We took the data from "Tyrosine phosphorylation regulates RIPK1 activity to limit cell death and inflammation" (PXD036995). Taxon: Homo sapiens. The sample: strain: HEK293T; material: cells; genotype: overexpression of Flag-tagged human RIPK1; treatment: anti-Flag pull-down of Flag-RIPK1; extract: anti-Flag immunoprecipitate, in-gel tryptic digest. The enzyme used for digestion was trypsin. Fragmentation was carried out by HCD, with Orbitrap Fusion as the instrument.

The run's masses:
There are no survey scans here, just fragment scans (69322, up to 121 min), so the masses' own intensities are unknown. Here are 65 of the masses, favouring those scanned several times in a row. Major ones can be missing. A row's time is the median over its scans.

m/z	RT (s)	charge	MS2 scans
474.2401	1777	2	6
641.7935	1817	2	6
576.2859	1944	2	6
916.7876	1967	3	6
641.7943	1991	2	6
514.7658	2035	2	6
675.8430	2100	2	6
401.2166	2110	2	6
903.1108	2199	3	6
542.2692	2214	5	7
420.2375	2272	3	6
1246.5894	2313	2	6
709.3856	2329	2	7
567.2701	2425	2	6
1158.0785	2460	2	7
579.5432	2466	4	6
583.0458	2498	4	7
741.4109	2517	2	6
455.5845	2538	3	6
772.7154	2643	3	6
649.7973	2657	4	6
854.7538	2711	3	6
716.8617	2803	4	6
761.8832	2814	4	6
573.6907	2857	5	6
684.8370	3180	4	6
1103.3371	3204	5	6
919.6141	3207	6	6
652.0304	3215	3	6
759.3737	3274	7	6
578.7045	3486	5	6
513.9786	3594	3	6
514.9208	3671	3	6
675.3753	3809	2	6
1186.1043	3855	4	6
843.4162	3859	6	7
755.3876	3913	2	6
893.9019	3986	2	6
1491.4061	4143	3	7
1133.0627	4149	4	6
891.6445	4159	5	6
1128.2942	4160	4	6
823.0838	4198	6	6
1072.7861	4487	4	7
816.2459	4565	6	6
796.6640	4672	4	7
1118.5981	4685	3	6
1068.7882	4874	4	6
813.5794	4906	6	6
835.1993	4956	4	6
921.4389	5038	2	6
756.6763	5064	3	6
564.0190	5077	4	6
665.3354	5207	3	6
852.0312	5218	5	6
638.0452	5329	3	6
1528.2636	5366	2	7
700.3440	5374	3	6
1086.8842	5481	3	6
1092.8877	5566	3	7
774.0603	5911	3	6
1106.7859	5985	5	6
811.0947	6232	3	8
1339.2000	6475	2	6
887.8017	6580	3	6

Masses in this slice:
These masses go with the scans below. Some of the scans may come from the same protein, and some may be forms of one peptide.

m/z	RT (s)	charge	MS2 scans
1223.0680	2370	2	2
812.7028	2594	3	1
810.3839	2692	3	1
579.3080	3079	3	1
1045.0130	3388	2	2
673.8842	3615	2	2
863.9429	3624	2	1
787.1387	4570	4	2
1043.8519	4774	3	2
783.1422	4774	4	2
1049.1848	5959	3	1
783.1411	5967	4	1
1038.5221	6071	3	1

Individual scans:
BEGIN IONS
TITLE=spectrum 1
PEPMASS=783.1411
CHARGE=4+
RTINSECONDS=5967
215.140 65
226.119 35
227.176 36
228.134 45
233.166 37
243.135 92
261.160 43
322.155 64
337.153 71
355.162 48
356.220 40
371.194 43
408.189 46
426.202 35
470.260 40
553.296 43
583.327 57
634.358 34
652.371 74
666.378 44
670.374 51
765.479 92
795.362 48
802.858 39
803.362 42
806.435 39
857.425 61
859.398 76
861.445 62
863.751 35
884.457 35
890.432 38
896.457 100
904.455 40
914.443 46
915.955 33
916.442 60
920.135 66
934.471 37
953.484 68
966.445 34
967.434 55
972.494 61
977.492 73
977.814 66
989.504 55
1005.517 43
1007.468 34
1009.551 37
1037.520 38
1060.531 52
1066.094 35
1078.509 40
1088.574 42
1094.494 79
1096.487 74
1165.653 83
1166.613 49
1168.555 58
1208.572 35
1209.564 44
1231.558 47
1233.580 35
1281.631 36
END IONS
Peak assignments:
y2 +M(ox)R	322.16
y8	1007.47
y9 +S	1094.49
y10 +H	1231.56
y13++ +EMI	802.86
y14++ +L	859.40
y15++ +L	915.96
y16++ +I	972.49
y24+++	953.48
b4-H2O	355.16
b5-H2O	426.20
b11-H2O	1168.56
b12-H2O	1281.63
b16-H2O++	884.46
EIL internal	356.22
y13++ M+1	803.36
Best hit: EAATAVEQEKEILLEMIHSIQNSQDM(ox)R (prob. 90%)
Source protein: BAG family molecular chaperone regulator 2 (BAG2, O95816)

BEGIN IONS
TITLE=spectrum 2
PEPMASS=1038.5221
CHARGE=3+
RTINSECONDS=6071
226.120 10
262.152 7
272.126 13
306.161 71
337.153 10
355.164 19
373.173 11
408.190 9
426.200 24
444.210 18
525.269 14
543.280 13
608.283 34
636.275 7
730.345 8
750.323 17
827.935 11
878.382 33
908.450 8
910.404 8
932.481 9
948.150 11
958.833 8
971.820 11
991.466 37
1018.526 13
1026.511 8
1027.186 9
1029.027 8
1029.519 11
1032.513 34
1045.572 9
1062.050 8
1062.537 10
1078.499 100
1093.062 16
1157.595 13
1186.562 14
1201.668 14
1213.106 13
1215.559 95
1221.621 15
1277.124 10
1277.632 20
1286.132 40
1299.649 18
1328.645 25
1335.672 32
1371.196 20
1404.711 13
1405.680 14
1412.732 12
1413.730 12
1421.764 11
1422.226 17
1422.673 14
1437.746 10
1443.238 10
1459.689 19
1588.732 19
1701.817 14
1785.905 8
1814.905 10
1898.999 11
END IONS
Compared with scan 1, the neutral mass is about 15.99 Da lighter. Shifted by that mass, divided by the ion's charge: scan 1's y2 to 306.16, y8 to 991.47, y9 to 1078.50, y10 to 1215.56, y24+++ to 948.15.
Peak assignments:
y2 +MR	306.16
y5 +SQD	636.28
y6 +N	750.32
y7 +Q	878.38
y8 +I	991.47
y9 +S	1078.50
y10 +H	1215.56
y10++	608.28
y11 +I	1328.65
y12 +M	1459.69
y12++	730.35
y13 +E	1588.73
y14 +L	1701.82
y15 +L	1814.91
y17++ +EI	1029.03
y18++ +K	1093.06
y19++ +E	1157.60
y20++ +Q	1221.62
y21++ +E	1286.13
y22++ +V	1335.67
y23++ +A	1371.20
y24+++ +T	948.15
y25+++ +A	971.82
b3 +EAA	272.13
b4 +T	373.17
b5 +A	444.21
b6 +V	543.28
b11	1186.56
b12 +I	1299.65
b13 +L	1412.73
b15++ +LE	827.94
b16 +M	1785.91
b17 +I	1899.00
b18++ +H	1018.53
b19++ +S	1062.05
b25++	1404.71
y20-NH3++	1213.11
y21-H2O++	1277.12
y21-NH3++	1277.63
b4-H2O	355.16
b5-H2O	426.20
b6-H2O	525.27
precursor-H2O+++	1032.51
y17++ M+1	1029.52
b13 M+1	1413.73
Best hit: EAATAVEQEKEILLEMIHSIQNSQDMR (prob. 99%)
Source protein: BAG family molecular chaperone regulator 2 (BAG2, O95816)

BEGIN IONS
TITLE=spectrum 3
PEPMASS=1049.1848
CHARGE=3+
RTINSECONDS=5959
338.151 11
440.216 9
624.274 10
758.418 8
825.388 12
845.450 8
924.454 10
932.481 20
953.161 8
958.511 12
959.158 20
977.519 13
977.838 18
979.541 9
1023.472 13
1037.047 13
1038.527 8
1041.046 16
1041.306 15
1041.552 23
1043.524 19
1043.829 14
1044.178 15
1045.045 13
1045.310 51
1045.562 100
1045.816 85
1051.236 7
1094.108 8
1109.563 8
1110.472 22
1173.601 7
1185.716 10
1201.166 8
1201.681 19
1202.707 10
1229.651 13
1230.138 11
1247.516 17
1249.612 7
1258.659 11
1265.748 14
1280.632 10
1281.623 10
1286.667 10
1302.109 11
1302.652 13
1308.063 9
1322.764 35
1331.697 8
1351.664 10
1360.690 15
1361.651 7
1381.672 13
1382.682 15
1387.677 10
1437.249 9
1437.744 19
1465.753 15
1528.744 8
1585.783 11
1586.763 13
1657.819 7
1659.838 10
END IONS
Peak assignments:
y2 +M(diox)R	338.15
y8	1023.47
y9 +S	1110.47
y10++ +H	624.27
y21++	1302.11
y22++ +V	1351.66
b12-H2O	1281.62
b20-H2O++	1109.56
b21-H2O++	1173.60
Best hit: EAATAVEQEKEILLEMIHSIQNSQDM(diox)R (prob. 40%); alternatively anything else (prob. 60%)
Source protein: BAG family molecular chaperone regulator 2 (BAG2, O95816), if the peptide is right

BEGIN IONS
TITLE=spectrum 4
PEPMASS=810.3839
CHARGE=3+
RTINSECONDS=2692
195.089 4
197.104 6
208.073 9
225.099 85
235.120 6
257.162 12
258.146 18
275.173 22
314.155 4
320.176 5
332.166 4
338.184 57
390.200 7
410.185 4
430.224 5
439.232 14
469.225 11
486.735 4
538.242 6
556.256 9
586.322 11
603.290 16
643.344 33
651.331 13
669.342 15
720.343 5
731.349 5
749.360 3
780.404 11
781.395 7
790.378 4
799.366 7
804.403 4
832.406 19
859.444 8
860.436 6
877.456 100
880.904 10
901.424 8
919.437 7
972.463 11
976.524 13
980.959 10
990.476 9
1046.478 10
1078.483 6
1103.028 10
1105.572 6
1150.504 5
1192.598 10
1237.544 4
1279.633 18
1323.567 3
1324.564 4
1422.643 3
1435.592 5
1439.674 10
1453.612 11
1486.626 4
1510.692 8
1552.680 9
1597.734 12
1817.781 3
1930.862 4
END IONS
Peak assignments:
y2 +QK	275.17
y3 +D	390.20
y5 +PV	586.32
y6 +G	643.34
y7 +H	780.40
y8 +P	877.46
y8++	439.23
y9 +V	976.52
y10 +E	1105.57
y11 +S	1192.60
y12 +S	1279.63
y13 +C(cam)	1439.67
y13++	720.34
y14 +A	1510.69
y15 +S	1597.73
y15++	799.37
y16++ +Y	880.90
y18++ +SL	980.96
y19++ +M	1046.48
y20++ +L	1103.03
b2 +SH	225.10
b3 +L	338.18
b4 +M	469.23
b5 +S	556.26
b6 +L	669.34
b7 +Y	832.41
b8 +S	919.44
b9 +A	990.48
b10 +C(cam)	1150.50
b11 +S	1237.54
b12 +S	1324.56
b13 +E	1453.61
b14 +V	1552.68
y2-H2O	257.16
y2-NH3	258.15
y8-H2O	859.44
y8-NH3	860.44
y8-H2O++	430.22
y13-NH3	1422.64
b3-H2O	320.18
b5-H2O	538.24
b6-H2O	651.33
b8-H2O	901.42
b9-H2O	972.46
b9-H2O++	486.74
b13-H2O	1435.59
a2	197.10
HG internal	195.09
PH internal	235.12
LMS-H2O internal	314.16
LMS internal	332.17
PHGPVD internal	603.29
Best hit: SHLMSLYSAC(cam)SSEVPHGPVDQK (prob. 99%)
Source protein: BAG family molecular chaperone regulator 2 (BAG2, O95816)

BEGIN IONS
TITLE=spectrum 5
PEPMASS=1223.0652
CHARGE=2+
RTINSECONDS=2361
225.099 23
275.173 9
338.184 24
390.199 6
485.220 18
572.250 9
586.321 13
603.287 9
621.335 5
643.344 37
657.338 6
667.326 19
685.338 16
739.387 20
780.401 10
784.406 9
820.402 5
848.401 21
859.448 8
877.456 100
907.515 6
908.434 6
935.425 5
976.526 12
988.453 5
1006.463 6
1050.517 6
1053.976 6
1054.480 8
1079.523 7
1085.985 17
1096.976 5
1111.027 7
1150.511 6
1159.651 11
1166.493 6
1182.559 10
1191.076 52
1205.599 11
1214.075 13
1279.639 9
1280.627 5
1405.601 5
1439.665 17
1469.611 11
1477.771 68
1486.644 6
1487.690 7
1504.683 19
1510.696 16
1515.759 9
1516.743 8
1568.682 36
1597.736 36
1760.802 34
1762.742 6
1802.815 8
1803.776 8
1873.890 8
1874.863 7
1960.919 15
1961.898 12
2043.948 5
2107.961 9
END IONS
Relative to scan 4, this peptide measures about 15.99 Da heavier. Recurring here: that scan's y6, y7, y8, y9, y12, y13, y14 and y15. Shifted by that mass: scan 4's b4 to 485.22, b5 to 572.25, b6 to 685.34, b7 to 848.40, b8 to 935.43.
Peak assignments:
y2 +QK	275.17
y3 +D	390.20
y5 +PV	586.32
y6 +G	643.34
y7 +H	780.40
y8 +P	877.46
y9 +V	976.53
y12 +SSE	1279.64
y13 +C(cam)	1439.67
y14 +A	1510.70
y15 +S	1597.74
y16 +Y	1760.80
y17 +L	1873.89
y18 +S	1960.92
y19 +M(ox)	2107.96
y19++	1054.48
y20++ +L	1111.03
b2 +SH	225.10
b3 +L	338.18
b4 +M(ox)	485.22
b5 +S	572.25
b6 +L	685.34
b7 +Y	848.40
b8 +S	935.43
b9 +A	1006.46
b10 +C(cam)	1166.49
b13 +SSE	1469.61
b14 +V	1568.68
b20++	1085.99
y8-H2O	859.45
y19-CH4SO	2043.95
b6-CH4SO	621.34
b6-H2O	667.33
b7-CH4SO	784.41
b9-H2O	988.45
b14-CH4SO	1504.68
a6	657.34
a7	820.40
precursor-CH4SO++	1191.08
PHGPVD internal	603.29
Best hit: SHLM(ox)SLYSAC(cam)SSEVPHGPVDQK (prob. 99%)
Source protein: BAG family molecular chaperone regulator 2 (BAG2, O95816)

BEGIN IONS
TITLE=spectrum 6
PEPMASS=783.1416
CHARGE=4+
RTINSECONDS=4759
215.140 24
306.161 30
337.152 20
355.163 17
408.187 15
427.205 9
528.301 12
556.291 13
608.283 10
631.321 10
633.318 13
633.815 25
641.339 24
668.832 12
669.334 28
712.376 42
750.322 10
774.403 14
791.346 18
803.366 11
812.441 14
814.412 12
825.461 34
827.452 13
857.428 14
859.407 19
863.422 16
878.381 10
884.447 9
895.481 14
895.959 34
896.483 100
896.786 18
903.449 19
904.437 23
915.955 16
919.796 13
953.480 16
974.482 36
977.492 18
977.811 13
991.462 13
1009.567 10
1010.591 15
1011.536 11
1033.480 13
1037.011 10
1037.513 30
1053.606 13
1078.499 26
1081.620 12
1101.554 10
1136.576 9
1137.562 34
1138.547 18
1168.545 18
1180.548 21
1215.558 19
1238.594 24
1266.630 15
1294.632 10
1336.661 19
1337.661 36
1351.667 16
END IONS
Same precursor as scan 1, but 20 min earlier. A modification may sit on another residue here, which would move the fragments between the two sites. The peaks in common include that scan's y14++, y15++ and y24+++.
Peak assignments:
y2 +MR	306.16
y6	750.32
y7 +Q	878.38
y8 +I	991.46
y9 +S	1078.50
y10 +H	1215.56
y10++	608.28
y14++	859.41
y15++ +L	915.96
y17++ +EI	1037.01
y23+++	919.80
y24+++ +T	953.48
b4-H2O	355.16
b11-H2O	1168.55
Best hit: EAATAVEQEKEILLEM(ox)IHSIQNSQDMR (prob. 90%)
Source protein: BAG family molecular chaperone regulator 2 (BAG2, O95816)
Likely interfering peptide: LSFAHPPSAEVEAIALATLHDR, 3+, precursor 782.41. Ions: y3 427.21, b5 556.29, y5 641.34, y6 712.38, y7 825.46, b10 1037.51, b11 1136.58, b13 1336.66

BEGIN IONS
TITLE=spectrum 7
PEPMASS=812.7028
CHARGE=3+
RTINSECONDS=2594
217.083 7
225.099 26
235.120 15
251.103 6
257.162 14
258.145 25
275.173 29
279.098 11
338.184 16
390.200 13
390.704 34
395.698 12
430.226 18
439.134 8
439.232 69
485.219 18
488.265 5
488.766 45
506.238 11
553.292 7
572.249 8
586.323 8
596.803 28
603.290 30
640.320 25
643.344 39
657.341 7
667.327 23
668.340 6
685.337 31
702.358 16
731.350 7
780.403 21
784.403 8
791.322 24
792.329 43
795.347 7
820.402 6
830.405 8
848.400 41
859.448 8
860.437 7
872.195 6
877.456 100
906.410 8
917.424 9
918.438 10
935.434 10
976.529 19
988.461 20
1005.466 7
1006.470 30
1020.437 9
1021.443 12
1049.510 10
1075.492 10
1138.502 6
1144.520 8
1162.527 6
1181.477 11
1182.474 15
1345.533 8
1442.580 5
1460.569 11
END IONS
Against scan 5, this peptide measures about 9.03 Da lighter. The peaks in common include that scan's b9, y2, y3, y5, y6, y7, y8 and y9. Moved by the same mass: that scan's b13 to 1460.57.
Peak assignments:
y2 +QK	275.17
y3 +D	390.20
y5 +PV	586.32
y6 +G	643.34
y7 +H	780.40
y7++	390.70
y8 +P	877.46
y8++	439.23
y9 +V	976.53
y9++	488.77
y10++ +E	553.29
y11++ +S	596.80
y12++ +S	640.32
b2 +SH	225.10
b3 +L	338.18
b4 +M(ox)	485.22
b5 +S	572.25
b6 +L	685.34
b7 +Y	848.40
b8 +S	935.43
b9 +A	1006.47
b13	1460.57
y2-H2O	257.16
y2-NH3	258.15
y8-H2O	859.45
y8-NH3	860.44
y8-H2O++	430.23
b6-H2O	667.33
b7-CH4SO	784.40
b8-H2O	917.42
b9-H2O	988.46
a6	657.34
a7	820.40
SE internal	217.08
PH internal	235.12
YS internal	251.10
PHGPV internal	488.27
PHGPVD internal	603.29
Best hit: SHLM(ox)SLYSAC(triox)SSEVPHGPVDQK (prob. 90%)
Source protein: BAG family molecular chaperone regulator 2 (BAG2, O95816)

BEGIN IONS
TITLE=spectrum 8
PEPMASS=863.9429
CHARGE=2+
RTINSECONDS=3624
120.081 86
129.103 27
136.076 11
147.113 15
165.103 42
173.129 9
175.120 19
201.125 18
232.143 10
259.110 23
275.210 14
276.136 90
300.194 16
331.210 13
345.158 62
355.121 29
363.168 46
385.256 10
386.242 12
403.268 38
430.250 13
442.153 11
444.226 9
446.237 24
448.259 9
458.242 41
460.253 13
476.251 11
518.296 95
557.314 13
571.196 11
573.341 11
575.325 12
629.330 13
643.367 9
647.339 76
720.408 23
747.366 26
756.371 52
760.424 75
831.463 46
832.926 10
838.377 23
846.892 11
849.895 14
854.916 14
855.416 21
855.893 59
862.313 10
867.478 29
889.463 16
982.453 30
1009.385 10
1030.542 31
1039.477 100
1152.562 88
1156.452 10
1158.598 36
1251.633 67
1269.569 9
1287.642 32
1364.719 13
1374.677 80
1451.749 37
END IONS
Peak assignments:
y1 +K	147.11
y2 +K	275.21
y3 +Q	403.27
y4 +D	518.30
y5 +E	647.34
y6 +L	760.42
y7 +A	831.46
y8 +C(triox)	982.45
y9 +G	1039.48
y10 +I	1152.56
y11 +V	1251.63
y12 +I	1364.72
y13 +S	1451.75
b2 +FQ	276.14
b3 +S	363.17
b4 +I	476.25
b5 +V	575.33
y1-H2O	129.10
y3-H2O	385.26
y3-NH3	386.24
y5-H2O	629.33
b2-NH3	259.11
b3-H2O	345.16
b4-H2O	458.24
b5-H2O	557.31
a4	448.26
SI-CO internal	173.13
SI internal	201.13
SIV internal	300.19
immonium F	120.08
Best hit: FQSIVIGC(triox)ALEDQKK (prob. 90%)
Source protein: BAG family molecular chaperone regulator 2 (BAG2, O95816)

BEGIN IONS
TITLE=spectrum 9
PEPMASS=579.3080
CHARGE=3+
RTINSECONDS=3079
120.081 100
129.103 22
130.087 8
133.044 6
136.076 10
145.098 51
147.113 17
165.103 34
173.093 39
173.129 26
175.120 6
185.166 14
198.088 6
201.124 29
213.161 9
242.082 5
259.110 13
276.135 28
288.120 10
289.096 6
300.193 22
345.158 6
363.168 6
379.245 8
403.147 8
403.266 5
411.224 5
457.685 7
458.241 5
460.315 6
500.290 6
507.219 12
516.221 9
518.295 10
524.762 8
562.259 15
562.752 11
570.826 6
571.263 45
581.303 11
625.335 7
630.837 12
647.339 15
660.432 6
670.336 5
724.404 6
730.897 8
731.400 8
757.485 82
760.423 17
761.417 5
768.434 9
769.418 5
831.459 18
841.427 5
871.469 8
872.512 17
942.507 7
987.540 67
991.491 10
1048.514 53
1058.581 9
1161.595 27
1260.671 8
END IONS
Compared with scan 8, this peptide measures about 9.03 Da heavier. Recurring here: scan 8's b2, b3, y1, y3, y4, y5, y6 and y7. Shifted by that mass: scan 8's y8 to 991.49, y9 to 1048.51, y10 to 1161.60, y11 to 1260.67.
Peak assignments:
y1 +K	147.11
y3 +QK	403.27
y4 +D	518.30
y5 +E	647.34
y6 +L	760.42
y7 +A	831.46
y8 +C(cam)	991.49
y9 +G	1048.51
y9++	524.76
y10 +I	1161.60
y10++	581.30
y11 +V	1260.67
y11++	630.84
y13++ +SI	730.90
b2 +FQ	276.14
b3 +S	363.17
y1-H2O	129.10
y1-NH3	130.09
y4-H2O	500.29
b2-NH3	259.11
b3-H2O	345.16
b4-H2O	458.24
GC(cam)A internal	289.10
SIV internal	300.19
immonium F	120.08
immonium C(cam)	133.04
y13++ M+1	731.40
Best hit: FQSIVIGC(cam)ALEDQKK (prob. 99%)
Source protein: BAG family molecular chaperone regulator 2 (BAG2, O95816)

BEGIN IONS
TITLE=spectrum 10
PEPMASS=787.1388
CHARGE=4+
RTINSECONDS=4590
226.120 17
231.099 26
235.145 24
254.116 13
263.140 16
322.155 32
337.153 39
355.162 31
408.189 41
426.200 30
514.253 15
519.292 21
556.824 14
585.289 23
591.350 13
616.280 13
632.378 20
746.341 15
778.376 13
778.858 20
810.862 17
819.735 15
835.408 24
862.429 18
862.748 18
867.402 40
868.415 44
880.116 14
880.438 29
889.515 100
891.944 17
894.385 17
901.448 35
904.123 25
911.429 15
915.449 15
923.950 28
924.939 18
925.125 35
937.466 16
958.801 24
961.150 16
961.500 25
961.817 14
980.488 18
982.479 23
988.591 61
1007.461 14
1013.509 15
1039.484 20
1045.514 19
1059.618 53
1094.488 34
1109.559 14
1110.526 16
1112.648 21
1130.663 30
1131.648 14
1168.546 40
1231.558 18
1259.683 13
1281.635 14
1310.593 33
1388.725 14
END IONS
Compared with scan 6, the neutral mass is about 15.99 Da heavier. Moved by the same mass: that scan's y2 to 322.16, y7 to 894.39, y8 to 1007.46, y9 to 1094.49, y10 to 1231.56.
Peak assignments:
y2 +M(ox)R	322.16
y7	894.39
y8 +I	1007.46
y9 +S	1094.49
y10 +H	1231.56
y10++	616.28
y12++ +M(ox)I	746.34
y13++ +E	810.86
y14++ +L	867.40
y15++ +L	923.95
y16++ +I	980.49
y21+++	868.42
y23+++ +AV	925.13
y24+++ +T	958.80
y25+++ +A	982.48
b16++	901.45
y13-CH4SO++	778.86
y14-CH4SO++	835.41
y15-CH4SO++	891.94
b3-H2O	254.12
b4-H2O	355.16
b5-H2O	426.20
b11-H2O	1168.55
b12-H2O	1281.64
Best hit: EAATAVEQEKEILLEM(ox)IHSIQNSQDM(ox)R (prob. 99%)
Source protein: BAG family molecular chaperone regulator 2 (BAG2, O95816)

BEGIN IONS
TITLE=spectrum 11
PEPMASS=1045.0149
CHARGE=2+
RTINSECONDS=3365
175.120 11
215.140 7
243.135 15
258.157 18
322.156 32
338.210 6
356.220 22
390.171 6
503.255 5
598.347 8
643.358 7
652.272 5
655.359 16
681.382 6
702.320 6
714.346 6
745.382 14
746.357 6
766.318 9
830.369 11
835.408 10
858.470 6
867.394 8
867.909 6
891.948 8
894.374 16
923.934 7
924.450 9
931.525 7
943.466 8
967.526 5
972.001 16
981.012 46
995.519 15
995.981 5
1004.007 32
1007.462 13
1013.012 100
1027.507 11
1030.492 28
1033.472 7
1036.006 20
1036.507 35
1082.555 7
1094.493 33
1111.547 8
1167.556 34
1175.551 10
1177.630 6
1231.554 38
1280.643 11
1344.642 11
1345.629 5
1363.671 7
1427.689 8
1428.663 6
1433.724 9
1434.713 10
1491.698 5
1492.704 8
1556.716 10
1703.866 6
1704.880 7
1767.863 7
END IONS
Against scan 1, the neutral mass is about 1040.52 Da lighter. Recurring here: that scan's y2, y8, y9 and y10.
Peak assignments:
y1 +R	175.12
y2 +M(ox)	322.16
y5 +SQD	652.27
y6 +N	766.32
y7 +Q	894.37
y8 +I	1007.46
y9 +S	1094.49
y10 +H	1231.55
y11 +I	1344.64
y14++ +LEM(ox)	867.39
y15++ +L	923.93
b2 +EI	243.14
b3 +L	356.22
b5 +LE	598.35
b6 +M(ox)	745.38
b7 +I	858.47
b8 +H	995.52
b9 +S	1082.56
b15	1767.86
y2-CH4SO	258.16
y6-CH4SO	702.32
y8-CH4SO	943.47
y9-CH4SO	1030.49
y10-CH4SO	1167.56
y11-CH4SO	1280.64
y13-CH4SO	1556.72
y14-CH4SO++	835.41
y15-CH4SO++	891.95
b3-H2O	338.21
b6-CH4SO	681.38
b8-CH4SO	931.53
b10-H2O	1177.63
b15-CH4SO	1703.87
a2	215.14
a8	967.53
precursor-CH4SO++	1013.01
precursor-H2O++	1036.01
precursor-NH3++	1036.51
LEM(ox) internal	390.17
LLEM(ox) internal	503.26
b15-CH4SO M+1	1704.88
Best hit: EILLEM(ox)IHSIQNSQDM(ox)R (prob. 99%)
Source protein: BAG family molecular chaperone regulator 2 (BAG2, O95816)

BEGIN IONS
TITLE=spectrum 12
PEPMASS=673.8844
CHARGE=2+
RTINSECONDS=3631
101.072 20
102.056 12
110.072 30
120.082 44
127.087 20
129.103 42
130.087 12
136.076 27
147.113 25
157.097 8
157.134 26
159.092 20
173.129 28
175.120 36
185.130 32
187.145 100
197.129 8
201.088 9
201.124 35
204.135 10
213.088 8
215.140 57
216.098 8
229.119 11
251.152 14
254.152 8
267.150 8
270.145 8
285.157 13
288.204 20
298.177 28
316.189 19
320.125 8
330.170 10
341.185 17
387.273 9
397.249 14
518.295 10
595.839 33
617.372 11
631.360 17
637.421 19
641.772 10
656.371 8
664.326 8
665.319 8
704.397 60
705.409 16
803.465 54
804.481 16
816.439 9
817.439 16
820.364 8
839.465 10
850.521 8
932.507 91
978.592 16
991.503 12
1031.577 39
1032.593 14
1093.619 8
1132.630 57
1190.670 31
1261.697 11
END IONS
Peak assignments:
y1 +R	175.12
y2 +I	288.20
y4 +ET	518.30
y6 +SV	704.40
y7 +V	803.47
y8 +E	932.51
y9 +V	1031.58
y10 +T	1132.63
b2 +TL	215.14
b3 +T	316.19
b2-H2O	197.13
b3-H2O	298.18
b4-H2O	397.25
a2	187.15
TV-CO internal	173.13
TV internal	201.12
VE internal	229.12
TVE internal	330.17
immonium E	102.06
Best hit: TLTVEVSVETIR (prob. 99%)
Source protein: BAG family molecular chaperone regulator 2 (BAG2, O95816)

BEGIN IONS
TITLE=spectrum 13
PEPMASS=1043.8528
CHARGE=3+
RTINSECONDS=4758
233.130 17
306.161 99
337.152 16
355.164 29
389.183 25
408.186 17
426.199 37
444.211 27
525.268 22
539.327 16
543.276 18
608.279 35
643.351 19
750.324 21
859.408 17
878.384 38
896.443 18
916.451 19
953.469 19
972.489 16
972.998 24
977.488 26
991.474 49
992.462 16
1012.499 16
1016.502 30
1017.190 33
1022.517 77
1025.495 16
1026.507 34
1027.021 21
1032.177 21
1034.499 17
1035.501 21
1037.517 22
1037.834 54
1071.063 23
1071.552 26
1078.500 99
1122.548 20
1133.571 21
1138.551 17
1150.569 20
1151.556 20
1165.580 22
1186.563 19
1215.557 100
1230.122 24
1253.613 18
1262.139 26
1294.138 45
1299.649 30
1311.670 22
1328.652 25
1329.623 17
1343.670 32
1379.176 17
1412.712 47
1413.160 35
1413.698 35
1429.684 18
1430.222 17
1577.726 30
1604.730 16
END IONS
Same neutral mass as scan 6, at another charge and at about the same time. Recurring here: scan 6's y2, y6, y7, y8, y9, y10, y10++ and y14++.
Peak assignments:
y2 +MR	306.16
y6	750.32
y7 +Q	878.38
y8 +I	991.47
y9 +S	1078.50
y10 +H	1215.56
y10++	608.28
y11 +I	1328.65
y13 +EM(ox)	1604.73
y14++ +L	859.41
y16++ +IL	972.49
y19++ +EKE	1165.58
y21++ +EQ	1294.14
y22++ +V	1343.67
y23++ +A	1379.18
b5	444.21
b6 +V	543.28
b11	1186.56
b12 +I	1299.65
b13 +L	1412.71
b18++	1026.51
y21-CH4SO++	1262.14
y22-CH4SO++	1311.67
b4-H2O	355.16
b5-H2O	426.20
b6-H2O	525.27
precursor-CH4SO+++	1022.52
precursor-H2O+++	1037.83
y16++ M+1	973.00
Best hit: EAATAVEQEKEILLEM(ox)IHSIQNSQDMR (prob. 99%)
Source protein: BAG family molecular chaperone regulator 2 (BAG2, O95816)

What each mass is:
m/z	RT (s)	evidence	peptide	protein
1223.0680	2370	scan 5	SHLM(ox)SLYSAC(cam)SSEVPHGPVDQK	BAG2
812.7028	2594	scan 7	SHLM(ox)SLYSAC(triox)SSEVPHGPVDQK	BAG2
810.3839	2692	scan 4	SHLMSLYSAC(cam)SSEVPHGPVDQK	BAG2
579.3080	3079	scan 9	FQSIVIGC(cam)ALEDQKK	BAG2
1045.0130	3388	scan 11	EILLEM(ox)IHSIQNSQDM(ox)R	BAG2
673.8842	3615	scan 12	TLTVEVSVETIR	BAG2
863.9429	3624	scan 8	FQSIVIGC(triox)ALEDQKK	BAG2
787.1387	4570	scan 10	EAATAVEQEKEILLEM(ox)IHSIQNSQDM(ox)R	BAG2
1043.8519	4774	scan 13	EAATAVEQEKEILLEM(ox)IHSIQNSQDMR	BAG2
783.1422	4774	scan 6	EAATAVEQEKEILLEM(ox)IHSIQNSQDMR	BAG2
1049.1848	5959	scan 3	EAATAVEQEKEILLEMIHSIQNSQDM(diox)R (only a guess)	BAG2, if the peptide is right
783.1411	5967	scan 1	EAATAVEQEKEILLEMIHSIQNSQDM(ox)R	BAG2
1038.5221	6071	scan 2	EAATAVEQEKEILLEMIHSIQNSQDMR	BAG2

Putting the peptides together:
- Scans 1, 2, 4, 5, 6, 7, 8, 9, 10, 11, 12 and 13: 5 peptides of BAG family molecular chaperone regulator 2 (BAG2, O95816). These scans cover residues 44-70, 91-102 and 133-169 of its 211 residues. Scan 3 may belong here too.